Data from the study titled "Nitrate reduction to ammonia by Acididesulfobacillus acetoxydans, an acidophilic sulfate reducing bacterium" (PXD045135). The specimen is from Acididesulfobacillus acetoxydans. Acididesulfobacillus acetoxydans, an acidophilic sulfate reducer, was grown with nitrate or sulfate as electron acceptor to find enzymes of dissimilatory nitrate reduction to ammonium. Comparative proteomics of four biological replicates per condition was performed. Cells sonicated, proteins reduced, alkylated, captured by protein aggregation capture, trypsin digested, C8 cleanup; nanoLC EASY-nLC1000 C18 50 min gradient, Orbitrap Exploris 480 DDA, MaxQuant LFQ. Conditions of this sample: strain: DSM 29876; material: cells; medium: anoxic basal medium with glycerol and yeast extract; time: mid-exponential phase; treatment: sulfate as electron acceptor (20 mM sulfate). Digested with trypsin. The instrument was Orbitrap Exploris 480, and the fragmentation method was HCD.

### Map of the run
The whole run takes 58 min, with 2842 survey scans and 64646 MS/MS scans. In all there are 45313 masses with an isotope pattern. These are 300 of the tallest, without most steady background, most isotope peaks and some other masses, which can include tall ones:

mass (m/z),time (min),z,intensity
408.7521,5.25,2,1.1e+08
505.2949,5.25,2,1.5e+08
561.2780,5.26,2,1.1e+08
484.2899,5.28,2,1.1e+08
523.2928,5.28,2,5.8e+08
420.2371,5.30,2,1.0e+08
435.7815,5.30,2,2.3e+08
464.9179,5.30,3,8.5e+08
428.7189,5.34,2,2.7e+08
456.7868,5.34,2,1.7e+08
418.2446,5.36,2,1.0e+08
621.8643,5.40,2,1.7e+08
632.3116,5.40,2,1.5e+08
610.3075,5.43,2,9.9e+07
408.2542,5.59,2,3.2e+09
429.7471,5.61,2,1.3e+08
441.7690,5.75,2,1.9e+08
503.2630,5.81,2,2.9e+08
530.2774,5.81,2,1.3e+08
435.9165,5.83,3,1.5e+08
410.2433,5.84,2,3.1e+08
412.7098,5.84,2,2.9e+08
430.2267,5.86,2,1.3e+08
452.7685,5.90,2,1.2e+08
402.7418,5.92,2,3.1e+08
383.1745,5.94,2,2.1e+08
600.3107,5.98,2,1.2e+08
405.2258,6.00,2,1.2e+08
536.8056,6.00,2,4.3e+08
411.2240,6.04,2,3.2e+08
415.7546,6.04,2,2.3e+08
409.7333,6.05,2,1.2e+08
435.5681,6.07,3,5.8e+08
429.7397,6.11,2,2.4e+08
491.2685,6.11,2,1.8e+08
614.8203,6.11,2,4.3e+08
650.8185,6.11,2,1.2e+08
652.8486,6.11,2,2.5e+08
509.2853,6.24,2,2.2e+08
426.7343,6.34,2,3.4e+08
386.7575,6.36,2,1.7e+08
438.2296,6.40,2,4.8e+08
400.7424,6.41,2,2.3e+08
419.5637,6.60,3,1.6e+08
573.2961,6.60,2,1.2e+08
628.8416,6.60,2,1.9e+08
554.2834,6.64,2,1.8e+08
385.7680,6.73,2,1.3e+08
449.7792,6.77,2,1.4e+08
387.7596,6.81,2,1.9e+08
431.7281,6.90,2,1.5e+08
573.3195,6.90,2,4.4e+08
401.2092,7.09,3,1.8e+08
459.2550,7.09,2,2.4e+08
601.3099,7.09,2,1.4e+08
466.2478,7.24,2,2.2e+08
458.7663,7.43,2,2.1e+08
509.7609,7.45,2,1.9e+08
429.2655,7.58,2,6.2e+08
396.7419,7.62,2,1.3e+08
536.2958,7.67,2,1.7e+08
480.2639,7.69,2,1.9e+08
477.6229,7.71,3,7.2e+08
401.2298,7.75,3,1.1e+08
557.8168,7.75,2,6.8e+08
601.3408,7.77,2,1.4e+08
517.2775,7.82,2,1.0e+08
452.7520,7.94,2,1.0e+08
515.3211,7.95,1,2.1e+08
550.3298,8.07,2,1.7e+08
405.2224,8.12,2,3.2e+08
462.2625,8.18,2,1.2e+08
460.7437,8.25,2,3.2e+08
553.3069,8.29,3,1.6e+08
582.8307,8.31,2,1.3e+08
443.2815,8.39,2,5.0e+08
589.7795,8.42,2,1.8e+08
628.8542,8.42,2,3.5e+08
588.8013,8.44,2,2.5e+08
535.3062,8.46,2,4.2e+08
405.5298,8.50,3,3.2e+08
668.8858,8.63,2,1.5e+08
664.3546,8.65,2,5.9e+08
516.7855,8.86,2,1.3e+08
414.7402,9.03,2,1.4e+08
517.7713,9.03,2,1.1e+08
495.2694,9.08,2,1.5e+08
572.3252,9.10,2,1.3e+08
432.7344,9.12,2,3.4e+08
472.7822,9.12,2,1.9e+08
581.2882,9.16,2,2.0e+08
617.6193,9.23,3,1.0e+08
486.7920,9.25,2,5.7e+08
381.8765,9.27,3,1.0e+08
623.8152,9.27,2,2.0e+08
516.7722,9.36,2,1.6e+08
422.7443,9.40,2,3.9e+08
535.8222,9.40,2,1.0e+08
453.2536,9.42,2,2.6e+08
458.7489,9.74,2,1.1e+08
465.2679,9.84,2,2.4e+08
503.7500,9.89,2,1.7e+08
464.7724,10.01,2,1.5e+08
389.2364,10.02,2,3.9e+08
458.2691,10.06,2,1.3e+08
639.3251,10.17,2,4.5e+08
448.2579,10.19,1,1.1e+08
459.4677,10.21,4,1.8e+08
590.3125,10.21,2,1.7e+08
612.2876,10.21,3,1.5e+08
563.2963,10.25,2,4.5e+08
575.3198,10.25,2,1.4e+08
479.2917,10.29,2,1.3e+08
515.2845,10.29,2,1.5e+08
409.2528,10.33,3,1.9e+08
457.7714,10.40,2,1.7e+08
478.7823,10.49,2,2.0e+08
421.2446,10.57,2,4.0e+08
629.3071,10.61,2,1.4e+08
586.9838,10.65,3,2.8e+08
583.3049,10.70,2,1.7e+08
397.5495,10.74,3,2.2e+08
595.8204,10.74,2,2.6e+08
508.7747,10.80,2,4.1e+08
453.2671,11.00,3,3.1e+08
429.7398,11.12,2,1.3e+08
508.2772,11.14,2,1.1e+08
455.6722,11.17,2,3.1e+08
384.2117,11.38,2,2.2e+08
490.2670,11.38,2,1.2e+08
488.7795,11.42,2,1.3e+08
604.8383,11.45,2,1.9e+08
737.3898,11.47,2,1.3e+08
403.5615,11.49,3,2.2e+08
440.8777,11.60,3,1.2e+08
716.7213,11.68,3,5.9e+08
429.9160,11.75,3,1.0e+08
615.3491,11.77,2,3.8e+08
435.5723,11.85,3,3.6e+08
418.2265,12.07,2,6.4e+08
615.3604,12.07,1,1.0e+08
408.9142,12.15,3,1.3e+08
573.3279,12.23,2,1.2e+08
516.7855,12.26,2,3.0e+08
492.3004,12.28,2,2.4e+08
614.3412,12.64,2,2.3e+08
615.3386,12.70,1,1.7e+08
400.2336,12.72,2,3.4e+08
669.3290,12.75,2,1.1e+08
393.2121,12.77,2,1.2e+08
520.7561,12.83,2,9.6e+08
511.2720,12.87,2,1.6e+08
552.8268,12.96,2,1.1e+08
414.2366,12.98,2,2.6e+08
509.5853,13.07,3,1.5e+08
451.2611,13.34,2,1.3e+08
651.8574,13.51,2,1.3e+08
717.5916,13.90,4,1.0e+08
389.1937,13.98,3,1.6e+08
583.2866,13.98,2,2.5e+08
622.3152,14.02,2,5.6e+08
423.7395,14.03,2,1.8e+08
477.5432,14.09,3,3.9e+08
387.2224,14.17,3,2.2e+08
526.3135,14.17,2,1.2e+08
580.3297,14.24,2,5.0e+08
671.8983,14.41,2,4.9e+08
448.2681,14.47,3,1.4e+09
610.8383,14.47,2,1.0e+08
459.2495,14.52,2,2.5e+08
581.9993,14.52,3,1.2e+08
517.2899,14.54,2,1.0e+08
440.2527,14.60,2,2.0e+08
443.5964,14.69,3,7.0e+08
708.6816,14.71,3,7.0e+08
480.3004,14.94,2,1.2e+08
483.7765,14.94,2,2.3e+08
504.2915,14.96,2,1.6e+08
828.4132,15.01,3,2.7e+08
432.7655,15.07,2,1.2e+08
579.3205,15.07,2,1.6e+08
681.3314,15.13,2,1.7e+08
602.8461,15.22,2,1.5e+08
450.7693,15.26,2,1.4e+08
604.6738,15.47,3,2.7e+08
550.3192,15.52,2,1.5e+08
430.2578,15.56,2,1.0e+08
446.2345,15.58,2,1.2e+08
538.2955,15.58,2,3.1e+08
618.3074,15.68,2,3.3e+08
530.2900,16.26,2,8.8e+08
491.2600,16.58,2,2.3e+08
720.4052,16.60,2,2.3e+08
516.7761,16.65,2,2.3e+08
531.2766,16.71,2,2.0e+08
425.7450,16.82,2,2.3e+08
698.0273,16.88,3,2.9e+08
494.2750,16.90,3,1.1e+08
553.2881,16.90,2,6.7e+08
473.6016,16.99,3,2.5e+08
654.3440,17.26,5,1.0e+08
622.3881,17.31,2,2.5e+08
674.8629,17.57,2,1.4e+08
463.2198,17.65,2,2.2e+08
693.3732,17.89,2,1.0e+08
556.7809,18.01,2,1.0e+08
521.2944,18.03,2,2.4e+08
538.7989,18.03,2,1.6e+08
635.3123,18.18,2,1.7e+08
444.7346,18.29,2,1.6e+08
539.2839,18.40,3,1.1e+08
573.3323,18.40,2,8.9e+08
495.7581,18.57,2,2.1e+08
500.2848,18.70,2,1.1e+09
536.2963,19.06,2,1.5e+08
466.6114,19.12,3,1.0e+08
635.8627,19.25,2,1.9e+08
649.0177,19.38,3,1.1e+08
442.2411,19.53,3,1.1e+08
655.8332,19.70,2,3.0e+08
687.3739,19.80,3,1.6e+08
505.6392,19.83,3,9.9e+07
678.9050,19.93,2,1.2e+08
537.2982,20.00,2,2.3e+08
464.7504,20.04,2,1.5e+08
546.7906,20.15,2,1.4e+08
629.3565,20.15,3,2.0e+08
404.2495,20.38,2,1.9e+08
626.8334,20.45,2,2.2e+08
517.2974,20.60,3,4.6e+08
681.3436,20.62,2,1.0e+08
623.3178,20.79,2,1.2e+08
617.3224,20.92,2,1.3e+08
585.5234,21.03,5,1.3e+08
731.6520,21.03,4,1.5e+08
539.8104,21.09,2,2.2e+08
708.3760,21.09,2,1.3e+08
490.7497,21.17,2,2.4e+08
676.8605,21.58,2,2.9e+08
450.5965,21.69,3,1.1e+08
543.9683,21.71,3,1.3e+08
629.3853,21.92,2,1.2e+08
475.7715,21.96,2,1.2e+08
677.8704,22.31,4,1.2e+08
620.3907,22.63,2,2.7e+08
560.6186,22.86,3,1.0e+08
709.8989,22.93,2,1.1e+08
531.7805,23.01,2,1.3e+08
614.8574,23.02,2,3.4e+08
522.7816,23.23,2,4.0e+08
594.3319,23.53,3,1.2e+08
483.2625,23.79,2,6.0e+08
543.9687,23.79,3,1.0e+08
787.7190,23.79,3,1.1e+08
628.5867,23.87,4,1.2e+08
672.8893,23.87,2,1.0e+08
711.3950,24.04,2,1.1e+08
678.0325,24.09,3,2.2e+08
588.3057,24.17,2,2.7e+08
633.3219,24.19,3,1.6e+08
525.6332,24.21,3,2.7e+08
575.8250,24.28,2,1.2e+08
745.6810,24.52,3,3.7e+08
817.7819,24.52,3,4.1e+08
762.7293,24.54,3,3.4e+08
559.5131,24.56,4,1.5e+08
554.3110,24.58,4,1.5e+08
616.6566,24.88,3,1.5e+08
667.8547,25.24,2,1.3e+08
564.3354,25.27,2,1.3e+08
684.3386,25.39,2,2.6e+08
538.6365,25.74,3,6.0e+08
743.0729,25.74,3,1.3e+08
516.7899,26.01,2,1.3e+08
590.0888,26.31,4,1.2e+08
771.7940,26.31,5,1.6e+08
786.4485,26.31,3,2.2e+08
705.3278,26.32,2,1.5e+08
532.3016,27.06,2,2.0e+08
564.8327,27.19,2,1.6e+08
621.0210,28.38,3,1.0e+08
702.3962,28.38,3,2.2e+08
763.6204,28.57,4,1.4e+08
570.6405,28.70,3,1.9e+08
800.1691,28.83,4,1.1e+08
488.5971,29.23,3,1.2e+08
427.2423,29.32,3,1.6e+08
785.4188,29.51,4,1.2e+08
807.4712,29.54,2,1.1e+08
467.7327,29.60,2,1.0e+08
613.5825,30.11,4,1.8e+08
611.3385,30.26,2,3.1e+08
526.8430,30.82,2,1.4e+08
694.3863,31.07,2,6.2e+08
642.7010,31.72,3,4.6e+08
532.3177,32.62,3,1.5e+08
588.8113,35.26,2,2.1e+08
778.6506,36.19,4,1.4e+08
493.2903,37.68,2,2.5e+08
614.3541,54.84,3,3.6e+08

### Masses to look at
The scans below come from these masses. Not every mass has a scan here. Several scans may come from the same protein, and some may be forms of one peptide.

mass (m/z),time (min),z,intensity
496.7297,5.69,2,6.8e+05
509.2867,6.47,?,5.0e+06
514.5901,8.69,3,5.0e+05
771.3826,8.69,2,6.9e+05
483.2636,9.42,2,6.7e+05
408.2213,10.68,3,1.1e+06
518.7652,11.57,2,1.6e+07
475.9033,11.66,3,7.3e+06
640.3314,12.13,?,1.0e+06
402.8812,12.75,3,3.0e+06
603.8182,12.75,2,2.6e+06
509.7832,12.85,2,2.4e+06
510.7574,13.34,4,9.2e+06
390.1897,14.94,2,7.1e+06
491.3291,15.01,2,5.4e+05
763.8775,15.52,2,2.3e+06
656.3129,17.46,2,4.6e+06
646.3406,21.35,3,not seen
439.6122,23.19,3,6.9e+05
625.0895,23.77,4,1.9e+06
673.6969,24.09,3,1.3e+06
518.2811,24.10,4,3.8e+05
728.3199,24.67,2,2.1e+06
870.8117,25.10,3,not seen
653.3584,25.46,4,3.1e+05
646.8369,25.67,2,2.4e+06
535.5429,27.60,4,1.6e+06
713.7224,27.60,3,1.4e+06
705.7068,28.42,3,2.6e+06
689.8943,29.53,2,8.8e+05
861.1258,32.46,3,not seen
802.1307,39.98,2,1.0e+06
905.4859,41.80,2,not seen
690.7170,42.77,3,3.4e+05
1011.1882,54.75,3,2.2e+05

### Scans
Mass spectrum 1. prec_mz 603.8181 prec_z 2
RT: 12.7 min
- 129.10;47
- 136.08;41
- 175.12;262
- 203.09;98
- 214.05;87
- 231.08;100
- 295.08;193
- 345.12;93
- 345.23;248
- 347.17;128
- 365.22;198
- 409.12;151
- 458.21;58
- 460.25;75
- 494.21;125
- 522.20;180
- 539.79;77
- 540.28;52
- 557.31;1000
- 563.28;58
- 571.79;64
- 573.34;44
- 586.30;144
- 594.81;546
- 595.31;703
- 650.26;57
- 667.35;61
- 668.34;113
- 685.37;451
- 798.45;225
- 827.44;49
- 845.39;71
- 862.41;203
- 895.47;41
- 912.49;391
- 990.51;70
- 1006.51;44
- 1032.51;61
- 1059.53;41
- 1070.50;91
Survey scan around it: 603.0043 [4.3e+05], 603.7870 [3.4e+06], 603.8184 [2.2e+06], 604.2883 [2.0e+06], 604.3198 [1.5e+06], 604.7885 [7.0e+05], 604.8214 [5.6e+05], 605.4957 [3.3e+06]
What each peak is:
y1 +R	175.12
y3 +VA	345.23
y4 +D	460.25
y5 +L	573.34
y6²⁺ +R	365.22
y9²⁺ +AYD	539.79
b7	862.41
b9 +VA	1032.51
y7-NH3	827.44
y8-NH3	990.51
b7-NH3	845.39
prec-H2O²⁺	594.81
prec-NH3²⁺	595.31
Imm-Y	136.08
Call: QAYDRLDVAR (confidence 99%)
Protein: Exonuclease SbcCD, C subunit (DEACI_0471, A0A8S0X548)

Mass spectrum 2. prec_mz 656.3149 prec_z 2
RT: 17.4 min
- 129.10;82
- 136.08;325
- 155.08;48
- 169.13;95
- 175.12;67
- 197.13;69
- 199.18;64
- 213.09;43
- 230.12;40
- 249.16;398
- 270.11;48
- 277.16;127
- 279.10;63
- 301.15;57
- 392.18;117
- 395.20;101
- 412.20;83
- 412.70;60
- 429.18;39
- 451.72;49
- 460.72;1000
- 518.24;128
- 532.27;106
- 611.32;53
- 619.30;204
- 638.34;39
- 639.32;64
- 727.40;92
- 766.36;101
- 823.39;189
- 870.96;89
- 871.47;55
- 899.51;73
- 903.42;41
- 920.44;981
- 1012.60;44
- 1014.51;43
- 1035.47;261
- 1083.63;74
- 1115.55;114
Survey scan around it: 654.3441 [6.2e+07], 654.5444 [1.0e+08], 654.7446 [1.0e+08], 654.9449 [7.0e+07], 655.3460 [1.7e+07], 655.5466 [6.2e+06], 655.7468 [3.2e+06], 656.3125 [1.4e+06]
What each peak is:
y1 +R	175.12
y3 +GY	395.20
y4 +H	532.27
y5 +S	619.30
y6 +F	766.36
y7 +G	823.39
y7²⁺	412.20
y8 +P	920.44
y8²⁺	460.72
y9 +D	1035.47
y9²⁺	518.24
b2 +LY	277.16
b3 +D	392.18
y8-NH3	903.42
y8-H2O²⁺	451.72
a2	249.16
internal PG	155.08
internal DP	213.09
internal DPG	270.11
internal YD	279.10
Imm-Y	136.08
Call: LYDPGFSHGYR (confidence 99%)
Protein: Cobalt-precorrin-4 C(11)-methyltransferase (DEACI_2575, A0A8S0WPG7)

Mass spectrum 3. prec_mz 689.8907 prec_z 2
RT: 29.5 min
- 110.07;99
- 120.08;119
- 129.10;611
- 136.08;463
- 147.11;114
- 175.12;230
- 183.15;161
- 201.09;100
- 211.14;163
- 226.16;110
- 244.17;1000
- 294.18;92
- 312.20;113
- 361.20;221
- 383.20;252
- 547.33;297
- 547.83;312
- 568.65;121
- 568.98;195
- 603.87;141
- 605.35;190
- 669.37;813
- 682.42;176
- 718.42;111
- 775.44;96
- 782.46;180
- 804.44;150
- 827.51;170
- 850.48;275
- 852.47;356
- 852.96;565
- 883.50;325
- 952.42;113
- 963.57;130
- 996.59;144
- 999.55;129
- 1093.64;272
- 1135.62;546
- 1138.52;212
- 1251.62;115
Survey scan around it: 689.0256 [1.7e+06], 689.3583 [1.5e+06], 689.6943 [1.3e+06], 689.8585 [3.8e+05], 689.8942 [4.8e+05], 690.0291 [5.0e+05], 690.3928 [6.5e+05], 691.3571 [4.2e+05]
What each peak is: none made
Call: no confident match

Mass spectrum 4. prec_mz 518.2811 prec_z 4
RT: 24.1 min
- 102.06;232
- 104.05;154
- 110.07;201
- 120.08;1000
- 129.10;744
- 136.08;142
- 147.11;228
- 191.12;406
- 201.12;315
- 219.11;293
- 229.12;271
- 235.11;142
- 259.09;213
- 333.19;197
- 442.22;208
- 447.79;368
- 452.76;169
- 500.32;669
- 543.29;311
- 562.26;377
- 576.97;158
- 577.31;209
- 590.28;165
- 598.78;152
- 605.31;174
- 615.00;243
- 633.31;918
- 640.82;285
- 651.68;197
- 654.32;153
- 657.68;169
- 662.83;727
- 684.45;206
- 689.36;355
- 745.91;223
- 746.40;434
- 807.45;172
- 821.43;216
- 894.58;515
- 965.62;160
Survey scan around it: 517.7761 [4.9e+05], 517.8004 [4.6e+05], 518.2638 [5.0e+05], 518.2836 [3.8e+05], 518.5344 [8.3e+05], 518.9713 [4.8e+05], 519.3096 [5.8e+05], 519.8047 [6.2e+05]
What each peak is:
y8	821.43
y13²⁺	689.36
y14²⁺ +I	745.91
y15³⁺ +H	543.29
y16³⁺ +T	576.97
y18³⁺ +EI	657.68
b2 +VE	229.12
y7-H2O	746.40
a2	201.12
Imm-E	102.06
Imm-H	110.07
Imm-F	120.08
y16³⁺ isotope	577.31
Call: VEITHILEEGKGEFAGKGR (confidence 90%)
Protein: Cupin 2 conserved barrel domain protein (DEACI_2467, A0A8S0W3L0)
Another precursor seems to contribute: FAEEIAPLAIPQKK (3+), giving y1 147.11, b2 219.11, y4 500.32, b5 590.28, y8 894.58, y9 965.62

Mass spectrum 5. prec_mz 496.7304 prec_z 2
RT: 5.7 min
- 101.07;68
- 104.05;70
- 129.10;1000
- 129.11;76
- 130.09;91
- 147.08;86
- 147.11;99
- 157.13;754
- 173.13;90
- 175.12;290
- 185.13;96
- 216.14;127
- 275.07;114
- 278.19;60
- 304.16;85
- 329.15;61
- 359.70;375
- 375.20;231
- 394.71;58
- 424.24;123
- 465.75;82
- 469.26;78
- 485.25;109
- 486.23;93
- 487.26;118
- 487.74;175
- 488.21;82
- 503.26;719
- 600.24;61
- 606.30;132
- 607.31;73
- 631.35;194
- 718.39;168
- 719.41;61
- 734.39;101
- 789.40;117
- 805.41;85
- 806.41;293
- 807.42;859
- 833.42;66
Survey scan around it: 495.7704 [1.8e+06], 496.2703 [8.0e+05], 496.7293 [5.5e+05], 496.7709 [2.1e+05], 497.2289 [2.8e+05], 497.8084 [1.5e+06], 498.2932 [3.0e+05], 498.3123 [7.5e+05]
What each peak is: none made
Call: no confident match

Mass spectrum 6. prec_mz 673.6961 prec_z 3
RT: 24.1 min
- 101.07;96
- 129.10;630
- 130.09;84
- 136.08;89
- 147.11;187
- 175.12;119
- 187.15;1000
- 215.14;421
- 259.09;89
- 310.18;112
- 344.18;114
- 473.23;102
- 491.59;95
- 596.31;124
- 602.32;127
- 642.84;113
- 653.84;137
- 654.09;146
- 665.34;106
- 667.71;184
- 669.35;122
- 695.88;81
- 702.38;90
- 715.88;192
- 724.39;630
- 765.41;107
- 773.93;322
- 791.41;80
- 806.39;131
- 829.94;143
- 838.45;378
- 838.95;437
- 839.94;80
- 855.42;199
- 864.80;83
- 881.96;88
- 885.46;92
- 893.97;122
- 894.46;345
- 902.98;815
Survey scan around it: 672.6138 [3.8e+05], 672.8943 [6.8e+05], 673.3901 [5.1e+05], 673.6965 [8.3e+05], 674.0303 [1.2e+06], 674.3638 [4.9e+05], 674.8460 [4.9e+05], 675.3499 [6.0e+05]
What each peak is:
y1 +R	175.12
y11²⁺	695.88
y12²⁺ +G	724.39
y13²⁺ +V	773.93
y14²⁺ +E	838.45
y15²⁺ +E	902.98
y15³⁺	602.32
b2 +TL	215.14
b3 +E	344.18
b4 +E	473.23
y12-NH3²⁺	715.88
y13-NH3²⁺	765.41
y14-NH3²⁺	829.94
y15-H2O²⁺	893.97
y15-NH3²⁺	894.46
a2	187.15
internal EE	259.09
Imm-Q	101.07
y14²⁺ isotope	838.95
Call: TLEEVGQEFGVTRERIR (confidence 90%)
Protein: RNA polymerase sigma factor SigA (sigA, A0A8S0Y4Z0)

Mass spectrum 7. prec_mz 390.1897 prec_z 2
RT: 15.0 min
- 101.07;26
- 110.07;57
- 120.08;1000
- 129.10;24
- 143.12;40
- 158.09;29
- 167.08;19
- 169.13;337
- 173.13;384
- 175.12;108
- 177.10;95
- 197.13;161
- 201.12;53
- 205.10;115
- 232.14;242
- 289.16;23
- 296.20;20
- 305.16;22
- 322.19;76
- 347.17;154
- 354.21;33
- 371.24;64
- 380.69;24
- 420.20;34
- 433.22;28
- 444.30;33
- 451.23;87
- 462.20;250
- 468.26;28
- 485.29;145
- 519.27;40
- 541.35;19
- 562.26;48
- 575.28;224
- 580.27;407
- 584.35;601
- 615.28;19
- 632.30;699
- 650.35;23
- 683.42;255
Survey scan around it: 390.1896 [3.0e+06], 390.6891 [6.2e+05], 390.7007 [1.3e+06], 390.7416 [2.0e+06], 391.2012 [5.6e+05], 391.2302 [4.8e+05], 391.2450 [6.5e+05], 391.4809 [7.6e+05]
What each peak is:
y1 +R	175.12
y2 +G	232.14
y3 +D	347.17
y4 +D	462.20
y5 +L	575.28
y6 +G	632.30
b2 +FG	205.10
y1-NH3	158.09
y6-NH3	615.28
a2	177.10
Imm-F	120.08
Call: FGLDDGR (confidence 99%)
Protein: RNA polymerase sigma factor SigA (sigA, A0A8S0Y4Z0)

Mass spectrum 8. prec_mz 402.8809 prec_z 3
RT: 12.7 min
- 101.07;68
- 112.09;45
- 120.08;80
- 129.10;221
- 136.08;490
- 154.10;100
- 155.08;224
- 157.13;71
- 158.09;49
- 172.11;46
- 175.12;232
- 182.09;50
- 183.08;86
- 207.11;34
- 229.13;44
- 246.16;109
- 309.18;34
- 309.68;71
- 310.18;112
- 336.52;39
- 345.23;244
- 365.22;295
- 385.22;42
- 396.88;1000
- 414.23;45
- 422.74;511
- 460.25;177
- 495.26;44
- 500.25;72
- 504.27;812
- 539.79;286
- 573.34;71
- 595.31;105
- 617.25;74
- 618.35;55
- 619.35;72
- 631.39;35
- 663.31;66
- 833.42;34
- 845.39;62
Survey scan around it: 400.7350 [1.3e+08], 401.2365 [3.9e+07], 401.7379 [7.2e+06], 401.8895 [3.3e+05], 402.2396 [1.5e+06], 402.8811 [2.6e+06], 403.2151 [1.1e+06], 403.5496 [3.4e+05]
The same neutral mass as scan 1, at another charge and at about the same time. Shared peaks include that scan's y1, y3, y4, y5, y6²⁺ and y9²⁺.
What each peak is:
y1 +R	175.12
y2 +A	246.16
y3 +V	345.23
y4 +D	460.25
y5 +L	573.34
y6²⁺ +R	365.22
y8²⁺ +YD	504.27
y8³⁺	336.52
y9²⁺ +A	539.79
y1-NH3	158.09
y2-NH3	229.13
y8-H2O²⁺	495.26
b2-H2O	182.09
b2-NH3	183.08
b7-NH3	845.39
a1	101.07
a2	172.11
prec-H2O³⁺	396.88
internal DRL	385.22
internal DRLD	500.25
Imm-R-NH3	112.09
Imm-Y	136.08
Call: QAYDRLDVAR (confidence 99%)
Protein: Exonuclease SbcCD, C subunit (DEACI_0471, A0A8S0X548)

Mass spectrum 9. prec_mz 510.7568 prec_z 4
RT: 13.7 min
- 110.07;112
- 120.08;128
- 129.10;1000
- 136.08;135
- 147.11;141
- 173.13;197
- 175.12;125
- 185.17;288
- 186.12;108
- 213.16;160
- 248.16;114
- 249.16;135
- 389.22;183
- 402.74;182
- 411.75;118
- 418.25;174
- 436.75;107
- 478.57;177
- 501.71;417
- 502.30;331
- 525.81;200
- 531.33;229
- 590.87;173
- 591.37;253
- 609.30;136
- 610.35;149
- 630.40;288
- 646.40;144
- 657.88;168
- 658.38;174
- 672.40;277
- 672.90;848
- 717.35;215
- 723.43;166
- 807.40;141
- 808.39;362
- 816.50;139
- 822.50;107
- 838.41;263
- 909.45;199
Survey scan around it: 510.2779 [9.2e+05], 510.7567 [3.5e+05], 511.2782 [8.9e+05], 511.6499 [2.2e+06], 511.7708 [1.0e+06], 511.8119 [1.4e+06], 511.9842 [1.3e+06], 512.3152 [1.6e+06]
What each peak is:
y13²⁺	717.35
y13³⁺	478.57
b15-H2O²⁺	838.41
Imm-H	110.07
Imm-F	120.08
Imm-Y	136.08
Call: SKLYDPGFSHGYRQGKAE (confidence 60%)
Protein: Cobalt-precorrin-4 C(11)-methyltransferase (DEACI_2575, A0A8S0WPG7), if the peptide is right

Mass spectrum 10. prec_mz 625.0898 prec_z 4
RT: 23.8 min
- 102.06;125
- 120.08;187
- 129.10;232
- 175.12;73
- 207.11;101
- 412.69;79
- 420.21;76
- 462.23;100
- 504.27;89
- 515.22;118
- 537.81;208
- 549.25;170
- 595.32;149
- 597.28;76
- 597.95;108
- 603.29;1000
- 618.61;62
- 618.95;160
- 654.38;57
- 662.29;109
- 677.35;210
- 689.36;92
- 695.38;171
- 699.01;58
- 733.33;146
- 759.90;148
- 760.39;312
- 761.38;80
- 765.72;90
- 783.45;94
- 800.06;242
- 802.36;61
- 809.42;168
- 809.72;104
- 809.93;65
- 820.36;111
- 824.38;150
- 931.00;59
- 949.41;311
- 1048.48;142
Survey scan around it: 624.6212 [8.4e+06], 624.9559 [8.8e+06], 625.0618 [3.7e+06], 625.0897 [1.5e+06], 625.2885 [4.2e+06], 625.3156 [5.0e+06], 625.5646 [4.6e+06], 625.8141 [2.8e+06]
What each peak is:
y1 +R	175.12
y13²⁺	689.36
b10²⁺	504.27
Imm-E	102.06
Imm-F	120.08
Call: GGQGKVEITHILEEGKGEFAGKGR (confidence 60%)
Protein: Cupin 2 conserved barrel domain protein (DEACI_2467, A0A8S0W3L0), if the peptide is right
Another precursor seems to contribute: RQDDFASEVM(+15.99)KEMNR (3+), giving b4 515.22, y4 549.25, b5 662.29, b6 733.33, b7 820.36, y6 824.38, b8 949.41

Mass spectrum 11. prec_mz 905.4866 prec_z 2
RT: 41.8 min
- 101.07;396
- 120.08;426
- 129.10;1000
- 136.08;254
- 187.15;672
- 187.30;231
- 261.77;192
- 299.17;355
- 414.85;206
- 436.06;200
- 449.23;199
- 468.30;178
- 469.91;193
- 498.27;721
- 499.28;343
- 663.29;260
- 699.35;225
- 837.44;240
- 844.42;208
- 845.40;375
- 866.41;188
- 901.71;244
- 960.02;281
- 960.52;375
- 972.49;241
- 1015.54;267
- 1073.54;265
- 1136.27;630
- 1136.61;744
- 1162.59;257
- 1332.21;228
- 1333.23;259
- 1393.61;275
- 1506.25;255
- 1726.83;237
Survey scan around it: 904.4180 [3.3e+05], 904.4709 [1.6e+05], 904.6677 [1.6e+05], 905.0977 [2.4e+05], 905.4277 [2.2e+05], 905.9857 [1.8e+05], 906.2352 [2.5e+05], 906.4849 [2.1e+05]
What each peak is: none made
Call: no confident match

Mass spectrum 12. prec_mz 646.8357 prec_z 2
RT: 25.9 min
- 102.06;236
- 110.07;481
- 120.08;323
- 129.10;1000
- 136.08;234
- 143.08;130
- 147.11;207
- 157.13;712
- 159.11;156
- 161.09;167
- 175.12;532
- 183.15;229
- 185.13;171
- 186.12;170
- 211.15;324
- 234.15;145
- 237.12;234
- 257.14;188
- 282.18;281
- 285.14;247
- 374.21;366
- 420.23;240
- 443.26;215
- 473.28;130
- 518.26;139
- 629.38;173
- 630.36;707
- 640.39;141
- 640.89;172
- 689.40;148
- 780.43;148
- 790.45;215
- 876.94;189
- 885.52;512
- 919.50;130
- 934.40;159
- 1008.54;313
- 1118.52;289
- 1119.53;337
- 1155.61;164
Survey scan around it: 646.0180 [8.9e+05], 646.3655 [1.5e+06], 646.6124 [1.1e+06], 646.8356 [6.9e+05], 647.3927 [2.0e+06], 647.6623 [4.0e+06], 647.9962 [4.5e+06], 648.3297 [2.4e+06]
What each peak is:
y1 +K	147.11
y2 +S	234.15
y8	780.43
y10 +LD	1008.54
y11 +F	1155.61
b2 +HF	285.14
y1-H2O	129.10
a2	257.14
Imm-H	110.07
Imm-F	120.08
Call: HFLDVGVGSFSK (confidence 90%)
Protein: Phosphoprotein phosphatase (DEACI_0541, A0A8S0XV07)

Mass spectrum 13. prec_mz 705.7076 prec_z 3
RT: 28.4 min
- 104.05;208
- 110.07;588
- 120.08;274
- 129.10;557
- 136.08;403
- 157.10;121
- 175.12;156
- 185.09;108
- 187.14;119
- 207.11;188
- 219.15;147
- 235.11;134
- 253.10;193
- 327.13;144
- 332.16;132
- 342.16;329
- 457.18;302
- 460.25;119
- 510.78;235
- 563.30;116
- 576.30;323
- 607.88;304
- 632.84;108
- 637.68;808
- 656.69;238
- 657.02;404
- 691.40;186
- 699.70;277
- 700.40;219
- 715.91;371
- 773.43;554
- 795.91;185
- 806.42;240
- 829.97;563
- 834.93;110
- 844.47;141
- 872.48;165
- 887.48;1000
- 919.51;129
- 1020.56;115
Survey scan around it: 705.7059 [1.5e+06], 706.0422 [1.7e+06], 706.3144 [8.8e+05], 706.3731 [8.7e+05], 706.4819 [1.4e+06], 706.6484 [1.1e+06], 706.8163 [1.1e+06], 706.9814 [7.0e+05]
What each peak is:
y1 +R	175.12
y10²⁺	607.88
y12²⁺ +TD	715.91
y13²⁺ +D	773.43
y14²⁺ +I	829.97
y15²⁺ +D	887.48
y16³⁺ +H	637.68
y17³⁺ +G	656.69
b3 +FGH	342.16
b4 +D	457.18
y7-NH3	872.48
prec-H2O³⁺	699.70
internal HD	253.10
Imm-H	110.07
Imm-F	120.08
Imm-Y	136.08
y17³⁺ isotope	657.02
Call: FGHDIDTDVIIPARYLNR (confidence 90%)
Protein: 3-isopropylmalate dehydratase small subunit (leuD, A0A8S0W3G7)

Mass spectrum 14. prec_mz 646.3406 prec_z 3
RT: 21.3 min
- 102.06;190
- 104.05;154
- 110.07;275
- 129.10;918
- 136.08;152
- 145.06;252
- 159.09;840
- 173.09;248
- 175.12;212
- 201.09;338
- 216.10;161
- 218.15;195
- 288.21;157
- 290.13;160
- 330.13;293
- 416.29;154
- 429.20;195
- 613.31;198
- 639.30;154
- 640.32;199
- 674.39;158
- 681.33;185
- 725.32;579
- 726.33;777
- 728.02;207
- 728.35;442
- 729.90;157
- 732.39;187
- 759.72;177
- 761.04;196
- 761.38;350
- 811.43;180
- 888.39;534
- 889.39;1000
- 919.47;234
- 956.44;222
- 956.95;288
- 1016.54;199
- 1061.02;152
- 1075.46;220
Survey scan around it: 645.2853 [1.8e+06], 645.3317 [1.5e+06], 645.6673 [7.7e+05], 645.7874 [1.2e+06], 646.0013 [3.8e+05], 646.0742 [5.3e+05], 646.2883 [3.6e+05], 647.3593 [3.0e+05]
What each peak is:
y1 +R	175.12
y12²⁺	729.90
y13²⁺ +Y	811.43
y15²⁺ +SE	919.47
y15³⁺	613.31
prec-H2O³⁺	640.32
Imm-E	102.06
Imm-M	104.05
Imm-Y	136.08
Call: VSEYQIKQDMVEVGRR (confidence 90%)
Protein: Class II Aldolase and Adducin N-terminal domain protein (DEACI_1963, A0A8S0XWV4)

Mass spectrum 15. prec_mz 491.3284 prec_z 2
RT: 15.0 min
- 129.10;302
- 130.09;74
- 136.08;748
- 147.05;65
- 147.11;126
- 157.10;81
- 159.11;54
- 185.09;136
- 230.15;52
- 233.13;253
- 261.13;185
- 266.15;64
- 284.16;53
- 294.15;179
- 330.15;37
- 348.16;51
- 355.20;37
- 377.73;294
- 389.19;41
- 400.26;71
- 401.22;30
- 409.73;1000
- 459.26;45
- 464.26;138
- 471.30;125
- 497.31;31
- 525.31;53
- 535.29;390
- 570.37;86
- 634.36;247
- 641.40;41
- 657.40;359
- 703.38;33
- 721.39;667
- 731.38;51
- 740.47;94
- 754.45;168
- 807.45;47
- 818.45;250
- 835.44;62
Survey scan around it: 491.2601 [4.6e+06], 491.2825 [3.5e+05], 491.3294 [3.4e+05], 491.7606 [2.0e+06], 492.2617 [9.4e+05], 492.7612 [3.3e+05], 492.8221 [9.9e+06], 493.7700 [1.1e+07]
What each peak is:
y1 +K	147.11
y4 +NPI	471.30
y6 +LG	641.40
y7 +V	740.47
y1-H2O	129.10
y1-NH3	130.09
Call: IKVLGNPIK (confidence 90%)
Protein: CaiB/baiF CoA-transferase protein C7orf10 (DEACI_1886, A0A8S0VWU2)
Another precursor seems to contribute: YPSVAGIM(+15.99)K (2+), giving b2 261.13, y2 294.15, b3 348.16, y4 464.26, y5 535.29, y6 634.36, y7 721.39, y8 818.45

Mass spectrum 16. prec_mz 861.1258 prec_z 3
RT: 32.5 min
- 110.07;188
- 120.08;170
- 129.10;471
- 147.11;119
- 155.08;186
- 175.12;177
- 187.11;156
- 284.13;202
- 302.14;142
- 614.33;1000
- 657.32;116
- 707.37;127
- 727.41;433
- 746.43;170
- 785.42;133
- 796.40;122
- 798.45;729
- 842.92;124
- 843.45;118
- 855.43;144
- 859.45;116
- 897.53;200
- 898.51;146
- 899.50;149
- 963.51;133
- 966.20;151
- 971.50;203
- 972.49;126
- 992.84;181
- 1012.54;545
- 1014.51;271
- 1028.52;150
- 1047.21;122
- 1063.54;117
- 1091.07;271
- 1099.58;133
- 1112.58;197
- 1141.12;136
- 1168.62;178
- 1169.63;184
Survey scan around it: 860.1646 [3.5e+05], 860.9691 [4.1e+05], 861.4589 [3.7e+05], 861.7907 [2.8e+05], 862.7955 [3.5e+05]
What each peak is:
y1 +R	175.12
y6	614.33
y7 +L	727.41
y8 +A	798.45
y9 +V	897.53
y10 +D	1012.54
y12 +GV	1168.62
y21²⁺	1091.07
b3 +ATE	302.14
b7	657.32
b13²⁺	707.37
b16²⁺ +GVD	842.92
b2-H2O	155.08
b3-H2O	284.13
y12 isotope	1169.63
Call: ATEVGQALRMENLGVDVALPAEAAR (confidence 90%)
Protein: Peptidase M42, domain 2 (DEACI_2551, A0A8S0WZA5)

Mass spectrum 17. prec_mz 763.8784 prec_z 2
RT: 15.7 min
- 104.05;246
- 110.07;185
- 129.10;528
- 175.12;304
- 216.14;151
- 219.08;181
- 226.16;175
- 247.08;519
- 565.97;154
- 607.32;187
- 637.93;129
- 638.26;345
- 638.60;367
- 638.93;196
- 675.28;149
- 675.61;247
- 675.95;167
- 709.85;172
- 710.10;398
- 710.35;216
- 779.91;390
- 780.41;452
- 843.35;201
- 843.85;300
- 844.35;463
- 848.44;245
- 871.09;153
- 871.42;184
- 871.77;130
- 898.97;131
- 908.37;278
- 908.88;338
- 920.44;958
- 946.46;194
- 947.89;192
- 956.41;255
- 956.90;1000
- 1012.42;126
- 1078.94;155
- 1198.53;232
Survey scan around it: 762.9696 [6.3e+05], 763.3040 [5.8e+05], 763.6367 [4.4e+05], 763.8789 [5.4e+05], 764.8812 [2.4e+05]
Against scan 2, this peptide measures about 215.13 Da heavier. Shared peaks include scan 2's y1 and y8. Shifted by that mass: scan 2's b3 to 607.32 (b5 here).
What each peak is:
y1 +R	175.12
y8	920.44
y10 +YD	1198.53
b2 +SK	216.14
b5 +LYD	607.32
Imm-H	110.07
Call: SKLYDPGFSHGYR (confidence 80%) or KSLYDPGFSHGYR (confidence 5%)
These differ by one swap of neighbours.
Protein: Cobalt-precorrin-4 C(11)-methyltransferase (DEACI_2575, A0A8S0WPG7), if the peptide is right

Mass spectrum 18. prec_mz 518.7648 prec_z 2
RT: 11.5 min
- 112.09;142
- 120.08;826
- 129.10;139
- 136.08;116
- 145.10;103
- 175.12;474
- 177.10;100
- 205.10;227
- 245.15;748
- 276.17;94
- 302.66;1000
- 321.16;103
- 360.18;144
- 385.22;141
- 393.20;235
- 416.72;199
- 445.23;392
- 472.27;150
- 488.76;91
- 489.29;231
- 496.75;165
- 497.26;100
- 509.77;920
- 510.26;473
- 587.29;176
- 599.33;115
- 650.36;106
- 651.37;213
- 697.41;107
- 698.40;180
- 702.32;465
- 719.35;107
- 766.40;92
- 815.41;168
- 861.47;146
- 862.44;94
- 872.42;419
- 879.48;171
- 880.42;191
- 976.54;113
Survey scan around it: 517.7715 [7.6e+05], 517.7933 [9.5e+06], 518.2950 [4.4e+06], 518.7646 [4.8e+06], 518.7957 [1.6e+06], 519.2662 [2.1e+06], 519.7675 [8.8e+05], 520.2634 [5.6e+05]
Relative to scan 7, the neutral mass is about 257.15 Da heavier. Shared peaks include scan 7's b2 and y1. Moved by the same mass: scan 7's y2 to 489.29 (y4 here), y4 to 719.35 (y6 here).
What each peak is:
y1 +R	175.12
y2 +T	276.17
y4 +GR	489.29
y4²⁺	245.15
y5²⁺ +D	302.66
y6 +D	719.35
y6²⁺	360.18
y7²⁺ +L	416.72
y8²⁺ +G	445.23
b2 +FG	205.10
y4-NH3	472.27
y5-NH3	587.29
y6-NH3	702.32
y7-NH3	815.41
y8-NH3	872.42
a2	177.10
Imm-R-NH3	112.09
Imm-F	120.08
Call: FGLDDGRTR (confidence 99%)
Protein: RNA polymerase sigma factor SigA (sigA, A0A8S0Y4Z0)

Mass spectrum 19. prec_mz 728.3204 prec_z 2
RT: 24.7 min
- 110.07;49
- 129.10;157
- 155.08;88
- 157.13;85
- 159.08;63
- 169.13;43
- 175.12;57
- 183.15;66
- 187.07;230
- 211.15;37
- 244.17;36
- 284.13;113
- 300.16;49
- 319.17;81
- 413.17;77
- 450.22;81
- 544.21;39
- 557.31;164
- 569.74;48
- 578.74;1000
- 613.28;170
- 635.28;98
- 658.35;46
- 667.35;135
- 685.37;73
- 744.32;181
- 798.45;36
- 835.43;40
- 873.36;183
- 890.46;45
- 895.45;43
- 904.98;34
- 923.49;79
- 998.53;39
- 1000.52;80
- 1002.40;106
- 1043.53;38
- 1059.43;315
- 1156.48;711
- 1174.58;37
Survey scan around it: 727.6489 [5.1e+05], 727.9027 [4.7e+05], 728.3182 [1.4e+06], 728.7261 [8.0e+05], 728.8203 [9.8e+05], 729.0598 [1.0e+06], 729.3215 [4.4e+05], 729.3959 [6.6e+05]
What each peak is:
y1 +R	175.12
y3 +SG	319.17
y4 +M	450.22
y5 +Y	613.28
y6 +M	744.32
y7 +E	873.36
y8 +E	1002.40
y9 +G	1059.43
y10 +P	1156.48
y10²⁺	578.74
y11²⁺ +L	635.28
b2 +GE	187.07
b3 +L	300.16
y10-H2O²⁺	569.74
a2	159.08
internal PG	155.08
internal LP-CO	183.15
internal LP	211.15
internal PGE	284.13
internal PGEE	413.17
internal PGEEM	544.21
Call: GELPGEEMYMSGR (confidence 99%)
Protein: Selenate reductase, YgfK subunit (DEACI_0297, A0A8S0Y4I8)

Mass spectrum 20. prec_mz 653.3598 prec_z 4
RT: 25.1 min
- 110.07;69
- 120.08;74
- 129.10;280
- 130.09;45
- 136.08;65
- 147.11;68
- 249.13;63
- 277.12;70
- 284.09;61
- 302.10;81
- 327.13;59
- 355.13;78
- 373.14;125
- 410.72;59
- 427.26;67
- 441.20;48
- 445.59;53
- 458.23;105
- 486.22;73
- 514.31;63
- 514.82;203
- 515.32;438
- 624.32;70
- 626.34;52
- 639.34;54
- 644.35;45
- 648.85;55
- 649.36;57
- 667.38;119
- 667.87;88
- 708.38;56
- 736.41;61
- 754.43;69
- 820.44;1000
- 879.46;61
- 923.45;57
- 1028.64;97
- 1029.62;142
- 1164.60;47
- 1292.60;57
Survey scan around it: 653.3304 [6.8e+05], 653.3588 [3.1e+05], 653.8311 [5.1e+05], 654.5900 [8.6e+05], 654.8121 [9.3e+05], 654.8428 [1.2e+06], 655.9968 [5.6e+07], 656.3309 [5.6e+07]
What each peak is:
y1 +K	147.11
y7	736.41
y11	1164.60
y12²⁺ +I	639.34
y16²⁺	879.46
b7	626.34
b8 +K	754.43
b9²⁺ +V	427.26
b13²⁺	667.38
y1-H2O	129.10
y1-NH3	130.09
prec-H2O⁴⁺	648.85
Imm-H	110.07
Imm-F	120.08
Call: GLRGGQGKVEITHILEEGKGEFAGK (confidence 90%)
Protein: Cupin 2 conserved barrel domain protein (DEACI_2467, A0A8S0W3L0)
Another precursor seems to contribute: EGDALPVSAFSGR (2+), giving b3 302.10, b4 373.14, b5 486.22, y6 624.32, y8 820.44

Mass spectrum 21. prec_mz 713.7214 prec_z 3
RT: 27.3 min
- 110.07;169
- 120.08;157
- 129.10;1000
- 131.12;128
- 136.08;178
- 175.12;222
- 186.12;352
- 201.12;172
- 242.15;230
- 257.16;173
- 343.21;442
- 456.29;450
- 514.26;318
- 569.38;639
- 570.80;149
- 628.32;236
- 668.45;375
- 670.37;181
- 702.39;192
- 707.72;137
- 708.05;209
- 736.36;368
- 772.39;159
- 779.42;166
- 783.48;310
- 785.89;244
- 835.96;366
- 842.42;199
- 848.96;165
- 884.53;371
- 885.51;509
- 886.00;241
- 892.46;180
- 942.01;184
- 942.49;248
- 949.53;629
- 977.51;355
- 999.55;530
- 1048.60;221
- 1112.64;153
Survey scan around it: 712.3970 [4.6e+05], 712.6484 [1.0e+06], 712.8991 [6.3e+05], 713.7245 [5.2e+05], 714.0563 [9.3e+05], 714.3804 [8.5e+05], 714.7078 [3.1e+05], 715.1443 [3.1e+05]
What each peak is:
y1 +R	175.12
y3 +PA	343.21
y4 +I	456.29
y5 +I	569.38
y6 +V	668.45
y7 +D	783.48
y8 +T	884.53
y9 +D	999.55
y10 +I	1112.64
y15²⁺	848.96
y16²⁺ +W	942.01
y17²⁺ +A	977.51
b2 +GK	186.12
b3 +A	257.16
b9²⁺	514.26
b10²⁺ +I	570.80
b11²⁺ +D	628.32
b13²⁺ +TD	736.36
b14²⁺ +V	785.89
b15²⁺ +I	842.42
prec-H2O³⁺	707.72
prec-NH3³⁺	708.05
Imm-H	110.07
Imm-F	120.08
Call: GKAWKFGHDIDTDVIIPAR (confidence 99%)
Protein: 3-isopropylmalate dehydratase small subunit (leuD, A0A8S0W3G7)

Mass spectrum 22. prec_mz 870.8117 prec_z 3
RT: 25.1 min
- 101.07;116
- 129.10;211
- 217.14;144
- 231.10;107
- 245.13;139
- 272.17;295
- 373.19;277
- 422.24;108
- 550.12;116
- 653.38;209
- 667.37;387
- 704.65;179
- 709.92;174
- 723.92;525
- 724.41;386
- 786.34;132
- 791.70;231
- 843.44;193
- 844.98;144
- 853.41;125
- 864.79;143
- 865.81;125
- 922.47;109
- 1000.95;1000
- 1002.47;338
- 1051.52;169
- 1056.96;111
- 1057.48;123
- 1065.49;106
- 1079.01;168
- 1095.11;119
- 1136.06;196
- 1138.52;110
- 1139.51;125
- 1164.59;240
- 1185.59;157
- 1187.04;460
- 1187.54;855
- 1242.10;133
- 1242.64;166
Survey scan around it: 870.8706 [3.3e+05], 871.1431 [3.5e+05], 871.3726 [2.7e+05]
What each peak is:
y4	422.24
y9	922.47
y10 +E	1051.52
y11 +L	1164.59
b13²⁺	667.37
b14²⁺ +I	723.92
b16²⁺ +LE	844.98
b21²⁺	1095.11
y1-H2O	129.10
Imm-Q	101.07
Call: GLRGGQGKVEITHILEEGKGEFAGK (confidence 60%)
Protein: Cupin 2 conserved barrel domain protein (DEACI_2467, A0A8S0W3L0), if the peptide is right

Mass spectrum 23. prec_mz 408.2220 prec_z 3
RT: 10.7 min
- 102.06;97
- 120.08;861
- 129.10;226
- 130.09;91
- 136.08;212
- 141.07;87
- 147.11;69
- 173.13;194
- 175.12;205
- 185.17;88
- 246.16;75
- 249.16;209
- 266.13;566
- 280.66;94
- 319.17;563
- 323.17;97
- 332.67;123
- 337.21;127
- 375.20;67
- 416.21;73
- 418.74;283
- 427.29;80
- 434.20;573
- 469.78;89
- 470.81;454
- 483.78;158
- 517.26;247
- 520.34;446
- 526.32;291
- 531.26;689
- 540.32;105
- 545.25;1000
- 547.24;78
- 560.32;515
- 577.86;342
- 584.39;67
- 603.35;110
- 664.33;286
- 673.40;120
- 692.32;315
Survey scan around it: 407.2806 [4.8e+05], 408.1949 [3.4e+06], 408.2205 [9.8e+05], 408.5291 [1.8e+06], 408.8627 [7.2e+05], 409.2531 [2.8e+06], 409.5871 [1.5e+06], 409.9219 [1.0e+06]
What each peak is:
y1 +R	175.12
y2 +A	246.16
y3 +E	375.20
y5 +GK	560.32
y5²⁺	280.66
y6 +I	673.40
y6²⁺	337.21
y7²⁺ +Y	418.74
a1	102.06
Imm-Y	136.08
Call: EGSIYIGKEAR (confidence 99%)
Protein: Exonuclease SbcCD, C subunit (DEACI_0471, A0A8S0X548)
Another precursor seems to contribute: MRAGEFPDGSR (3+), giving y3 319.17, b4 416.21, y4 434.20, y5 531.26, b5 545.25, b6 692.32

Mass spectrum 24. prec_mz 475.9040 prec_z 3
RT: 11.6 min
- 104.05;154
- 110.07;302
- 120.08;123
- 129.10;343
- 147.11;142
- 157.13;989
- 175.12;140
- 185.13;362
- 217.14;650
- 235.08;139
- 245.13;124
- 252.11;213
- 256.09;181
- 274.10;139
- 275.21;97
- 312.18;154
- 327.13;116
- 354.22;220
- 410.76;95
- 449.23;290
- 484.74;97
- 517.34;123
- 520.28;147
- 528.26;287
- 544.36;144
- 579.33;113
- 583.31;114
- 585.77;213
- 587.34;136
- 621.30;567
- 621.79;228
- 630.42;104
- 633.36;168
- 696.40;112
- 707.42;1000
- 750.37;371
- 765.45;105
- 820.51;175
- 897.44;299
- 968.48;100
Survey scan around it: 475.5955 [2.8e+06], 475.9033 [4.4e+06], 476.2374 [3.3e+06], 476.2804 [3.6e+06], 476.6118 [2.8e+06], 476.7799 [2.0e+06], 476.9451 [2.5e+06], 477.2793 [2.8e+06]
What each peak is:
y1 +R	175.12
y2 +H	312.18
y4 +AH	520.28
y6 +ET	750.37
y7 +F	897.44
y8 +A	968.48
y8²⁺	484.74
y9²⁺ +S	528.26
y10²⁺ +D	585.77
b2 +AL	185.13
a2	157.13
internal ADS-H2O	256.09
internal ADS	274.10
Imm-H	110.07
Imm-F	120.08
Call: ALADSAFETAHHR (confidence 99%)
Protein: Selenate reductase, YgfK subunit (DEACI_0297, A0A8S0Y4I8)

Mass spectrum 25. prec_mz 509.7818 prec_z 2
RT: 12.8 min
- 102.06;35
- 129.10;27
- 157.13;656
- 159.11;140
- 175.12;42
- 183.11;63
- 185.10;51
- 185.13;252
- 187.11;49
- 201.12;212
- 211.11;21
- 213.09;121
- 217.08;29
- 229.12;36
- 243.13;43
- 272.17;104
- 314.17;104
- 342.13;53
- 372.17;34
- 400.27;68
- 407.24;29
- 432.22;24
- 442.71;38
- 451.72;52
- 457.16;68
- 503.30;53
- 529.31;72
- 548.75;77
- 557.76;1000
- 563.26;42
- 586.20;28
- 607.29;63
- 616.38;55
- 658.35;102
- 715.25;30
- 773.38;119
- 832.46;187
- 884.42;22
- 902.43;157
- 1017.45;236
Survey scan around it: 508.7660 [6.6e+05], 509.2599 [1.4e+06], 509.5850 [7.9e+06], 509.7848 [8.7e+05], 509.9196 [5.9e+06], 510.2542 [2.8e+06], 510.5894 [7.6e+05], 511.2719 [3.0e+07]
What each peak is: none made
Call: unknown
A peptide near this m/z would explain some peaks: AIEVPDEDEEKPR (3+), giving y1 175.12, b2 185.13, y2 272.17, b3 314.17, y3 400.27, y4 529.31, y5 658.35, y6 773.38, y7 902.43, y8 1017.45

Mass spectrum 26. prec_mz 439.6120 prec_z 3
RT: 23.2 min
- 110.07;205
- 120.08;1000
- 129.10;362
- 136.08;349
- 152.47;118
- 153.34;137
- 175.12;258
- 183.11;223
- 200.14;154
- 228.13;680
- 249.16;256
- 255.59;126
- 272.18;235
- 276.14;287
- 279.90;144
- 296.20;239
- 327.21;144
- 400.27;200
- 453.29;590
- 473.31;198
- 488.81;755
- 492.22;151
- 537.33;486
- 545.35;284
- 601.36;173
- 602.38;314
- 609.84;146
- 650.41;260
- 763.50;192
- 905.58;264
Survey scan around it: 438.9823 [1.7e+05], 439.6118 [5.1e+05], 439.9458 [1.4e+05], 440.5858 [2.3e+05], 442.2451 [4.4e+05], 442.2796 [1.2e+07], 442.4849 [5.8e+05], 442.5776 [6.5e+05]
What each peak is:
y1 +R	175.12
y2 +P	272.18
y3 +K	400.27
y4 +H	537.33
y5 +L	650.41
y6 +L	763.50
y8 +AA	905.58
y8²⁺	453.29
y9²⁺ +A	488.81
y10²⁺ +I	545.35
y11²⁺ +N	602.38
b2 +LN	228.13
a2	200.14
internal IAAA	327.21
Imm-H	110.07
Call: LNIAAALLHKPR (confidence 99%)
Protein: ABC transporter (DEACI_0905, A0A8S0XCN9)

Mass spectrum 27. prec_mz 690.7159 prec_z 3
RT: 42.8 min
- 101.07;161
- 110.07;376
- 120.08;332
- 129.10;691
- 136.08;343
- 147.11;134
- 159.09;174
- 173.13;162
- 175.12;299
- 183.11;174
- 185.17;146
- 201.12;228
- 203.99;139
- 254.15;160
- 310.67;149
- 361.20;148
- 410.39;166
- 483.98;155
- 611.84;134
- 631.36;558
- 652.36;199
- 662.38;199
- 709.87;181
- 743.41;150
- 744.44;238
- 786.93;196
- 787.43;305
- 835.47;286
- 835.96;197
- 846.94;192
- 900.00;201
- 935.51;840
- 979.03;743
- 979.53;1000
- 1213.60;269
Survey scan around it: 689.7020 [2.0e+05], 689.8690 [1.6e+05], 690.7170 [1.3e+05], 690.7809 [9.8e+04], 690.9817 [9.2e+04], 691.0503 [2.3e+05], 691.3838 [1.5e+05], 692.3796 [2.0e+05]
What each peak is:
y1 +R	175.12
y6	631.36
y7 +I	744.44
y13²⁺	743.41
y15²⁺ +AI	835.47
y16²⁺ +E	900.00
y17²⁺ +A	935.51
y18²⁺ +S	979.03
b2 +IS	201.12
b11	1213.60
b2-H2O	183.11
b3-H2O	254.15
a2	173.13
Imm-Q	101.07
y18²⁺ isotope	979.53
Call: ISAEAIERDLDLIAQTGVR (confidence 99%)
Protein: Selenate reductase, YgfK subunit (DEACI_0297, A0A8S0Y4I8)

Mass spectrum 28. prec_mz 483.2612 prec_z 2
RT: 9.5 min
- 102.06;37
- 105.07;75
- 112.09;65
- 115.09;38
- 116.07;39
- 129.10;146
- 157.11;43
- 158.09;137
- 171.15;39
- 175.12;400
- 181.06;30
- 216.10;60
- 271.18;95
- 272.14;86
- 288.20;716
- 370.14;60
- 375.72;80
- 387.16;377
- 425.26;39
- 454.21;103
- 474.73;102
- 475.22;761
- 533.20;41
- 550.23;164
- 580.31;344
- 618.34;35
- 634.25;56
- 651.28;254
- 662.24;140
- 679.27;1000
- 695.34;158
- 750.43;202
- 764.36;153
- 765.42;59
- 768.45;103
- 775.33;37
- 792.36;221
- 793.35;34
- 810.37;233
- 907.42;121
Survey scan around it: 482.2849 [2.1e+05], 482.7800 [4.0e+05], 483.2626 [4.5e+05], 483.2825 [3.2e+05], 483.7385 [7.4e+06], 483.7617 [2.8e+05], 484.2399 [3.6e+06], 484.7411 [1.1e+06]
What each peak is:
y1 +R	175.12
y2 +I	288.20
y3 +H	425.26
y6 +PLD	750.43
y6²⁺	375.72
b2 +SQ	216.10
y1-H2O	157.11
y1-NH3	158.09
y2-NH3	271.18
Imm-R-NH3	112.09
Call: SQPLDHIR (confidence 90%)
Protein: HAD super (Sub IA) hydrolase, TIGR02254 (DEACI_1398, A0A8S0X4T5)
Another precursor seems to contribute: RDDYELR (2+), giving b2 272.14, b3 387.16, b4 550.23, y4 580.31, b5 679.27, y5 695.34, b6 792.36, y6 810.37

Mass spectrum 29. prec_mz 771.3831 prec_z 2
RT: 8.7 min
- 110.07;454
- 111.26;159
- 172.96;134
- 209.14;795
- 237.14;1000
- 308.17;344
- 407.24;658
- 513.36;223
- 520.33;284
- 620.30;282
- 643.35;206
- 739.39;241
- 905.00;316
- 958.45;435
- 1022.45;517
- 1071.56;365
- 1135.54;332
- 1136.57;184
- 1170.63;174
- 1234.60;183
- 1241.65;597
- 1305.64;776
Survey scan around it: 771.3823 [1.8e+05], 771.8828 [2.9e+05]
What each peak is:
y11	1022.45
y12 +I	1135.54
y13 +V	1234.60
y14 +A	1305.64
b2 +HV	237.14
b3 +A	308.17
b4 +V	407.24
b5 +I	520.33
a2	209.14
Imm-H	110.07
Call: HVAVIGGGNSAM(+15.99)DAAR (confidence 90%)
Protein: Selenate reductase, YgfK subunit (DEACI_0297, A0A8S0Y4I8)

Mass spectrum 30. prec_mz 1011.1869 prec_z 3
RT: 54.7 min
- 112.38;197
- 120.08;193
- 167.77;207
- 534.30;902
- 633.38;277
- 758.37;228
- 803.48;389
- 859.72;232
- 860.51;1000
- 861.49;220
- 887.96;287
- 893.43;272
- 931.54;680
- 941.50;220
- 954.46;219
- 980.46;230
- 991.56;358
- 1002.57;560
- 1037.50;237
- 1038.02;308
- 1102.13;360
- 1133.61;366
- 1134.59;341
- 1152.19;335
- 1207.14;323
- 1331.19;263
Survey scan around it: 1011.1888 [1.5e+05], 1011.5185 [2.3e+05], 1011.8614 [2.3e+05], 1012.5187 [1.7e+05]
What each peak is:
y4	534.30
y5 +V	633.38
y7 +GL	803.48
y8 +G	860.51
y9 +A	931.54
y10 +A	1002.57
y11 +M	1133.61
b15²⁺	893.43
b9-NH3	1037.50
Imm-F	120.08
Call: KTSFQAM(+15.99)PFPVFMQELMAAGGLVPYVR (confidence 45%) or KTSFQAMPFPVFM(+15.99)QELMAAGGLVPYVR (confidence 45%)
The site of the modification is ambiguous.
Protein: 3-isopropylmalate dehydratase small subunit (leuD, A0A8S0W3G7)

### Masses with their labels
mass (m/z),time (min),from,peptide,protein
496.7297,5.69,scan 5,unlabelled,-
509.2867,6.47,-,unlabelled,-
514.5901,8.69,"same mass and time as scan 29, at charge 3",HVAVIGGGNSAM(+15.99)DAAR,"Selenate reductase, YgfK subunit (A0A8S0Y4I8)"
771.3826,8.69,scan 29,HVAVIGGGNSAM(+15.99)DAAR,"Selenate reductase, YgfK subunit (A0A8S0Y4I8)"
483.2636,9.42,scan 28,SQPLDHIR,"HAD super (Sub IA) hydrolase, TIGR02254 (A0A8S0X4T5)"
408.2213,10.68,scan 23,EGSIYIGKEAR,"Exonuclease SbcCD, C subunit (A0A8S0X548)"
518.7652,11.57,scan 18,FGLDDGRTR,sigA
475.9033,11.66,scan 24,ALADSAFETAHHR,"Selenate reductase, YgfK subunit (A0A8S0Y4I8)"
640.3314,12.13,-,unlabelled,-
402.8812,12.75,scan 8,QAYDRLDVAR,"Exonuclease SbcCD, C subunit (A0A8S0X548)"
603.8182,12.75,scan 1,QAYDRLDVAR,"Exonuclease SbcCD, C subunit (A0A8S0X548)"
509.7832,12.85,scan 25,unlabelled,-
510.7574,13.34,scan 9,SKLYDPGFSHGYRQGKAE (uncertain),"Cobalt-precorrin-4 C(11)-methyltransferase (A0A8S0WPG7), if the peptide is right"
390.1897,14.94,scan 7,FGLDDGR,sigA
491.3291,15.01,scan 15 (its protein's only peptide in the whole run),IKVLGNPIK,CaiB/baiF CoA-transferase protein C7orf10 (A0A8S0VWU2) (rests on one peptide)
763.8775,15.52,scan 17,SKLYDPGFSHGYR (uncertain),"Cobalt-precorrin-4 C(11)-methyltransferase (A0A8S0WPG7), if the peptide is right"
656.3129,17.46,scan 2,LYDPGFSHGYR,Cobalt-precorrin-4 C(11)-methyltransferase (A0A8S0WPG7)
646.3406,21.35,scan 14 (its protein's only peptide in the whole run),VSEYQIKQDMVEVGRR,Class II Aldolase and Adducin N-terminal domain protein (A0A8S0XWV4) (rests on one peptide)
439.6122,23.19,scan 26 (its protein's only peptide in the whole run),LNIAAALLHKPR,ABC transporter (A0A8S0XCN9) (rests on one peptide)
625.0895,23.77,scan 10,GGQGKVEITHILEEGKGEFAGKGR (uncertain),"Cupin 2 conserved barrel domain protein (A0A8S0W3L0), if the peptide is right"
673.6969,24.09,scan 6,TLEEVGQEFGVTRERIR,sigA
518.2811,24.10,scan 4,VEITHILEEGKGEFAGKGR,Cupin 2 conserved barrel domain protein (A0A8S0W3L0)
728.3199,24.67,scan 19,GELPGEEMYMSGR,"Selenate reductase, YgfK subunit (A0A8S0Y4I8)"
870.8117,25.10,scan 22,GLRGGQGKVEITHILEEGKGEFAGK (uncertain),"Cupin 2 conserved barrel domain protein (A0A8S0W3L0), if the peptide is right"
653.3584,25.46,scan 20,GLRGGQGKVEITHILEEGKGEFAGK,Cupin 2 conserved barrel domain protein (A0A8S0W3L0)
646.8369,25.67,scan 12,HFLDVGVGSFSK,Phosphoprotein phosphatase (A0A8S0XV07)
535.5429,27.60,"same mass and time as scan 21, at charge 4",GKAWKFGHDIDTDVIIPAR,leuD
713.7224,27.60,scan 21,GKAWKFGHDIDTDVIIPAR,leuD
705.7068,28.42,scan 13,FGHDIDTDVIIPARYLNR,leuD
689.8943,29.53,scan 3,unlabelled,-
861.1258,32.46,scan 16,ATEVGQALRMENLGVDVALPAEAAR,"Peptidase M42, domain 2 (A0A8S0WZA5)"
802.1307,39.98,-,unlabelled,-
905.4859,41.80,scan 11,unlabelled,-
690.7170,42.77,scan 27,ISAEAIERDLDLIAQTGVR,"Selenate reductase, YgfK subunit (A0A8S0Y4I8)"
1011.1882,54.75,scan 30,KTSFQAM(+15.99)PFPVFMQELMAAGGLVPYVR (site uncertain),leuD

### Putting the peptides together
- Scans 1, 8 and 23: 2 peptides of Exonuclease SbcCD, C subunit (DEACI_0471, A0A8S0X548). These scans cover residues 740-750 and 804-813 of its 1453 residues.
- Scans 4 and 20: 2 peptides of Cupin 2 conserved barrel domain protein (DEACI_2467, A0A8S0W3L0). These scans cover residues 19-45 of its 124 residues. Scans 10 and 22 may belong here too.
- Scans 6, 7 and 18: 3 peptides of RNA polymerase sigma factor SigA (sigA, A0A8S0Y4Z0). These scans cover residues 346-371 of its 395 residues.
- Scans 13, 21 and 30: 3 peptides of 3-isopropylmalate dehydratase small subunit (leuD, A0A8S0W3G7). These scans cover residues 2-24 and 130-156 of its 162 residues.
- Scans 19, 24, 27 and 29: 4 peptides of Selenate reductase, YgfK subunit (DEACI_0297, A0A8S0Y4I8). These scans cover residues 316-328, 414-426, 605-623 and 688-703 of its 1058 residues.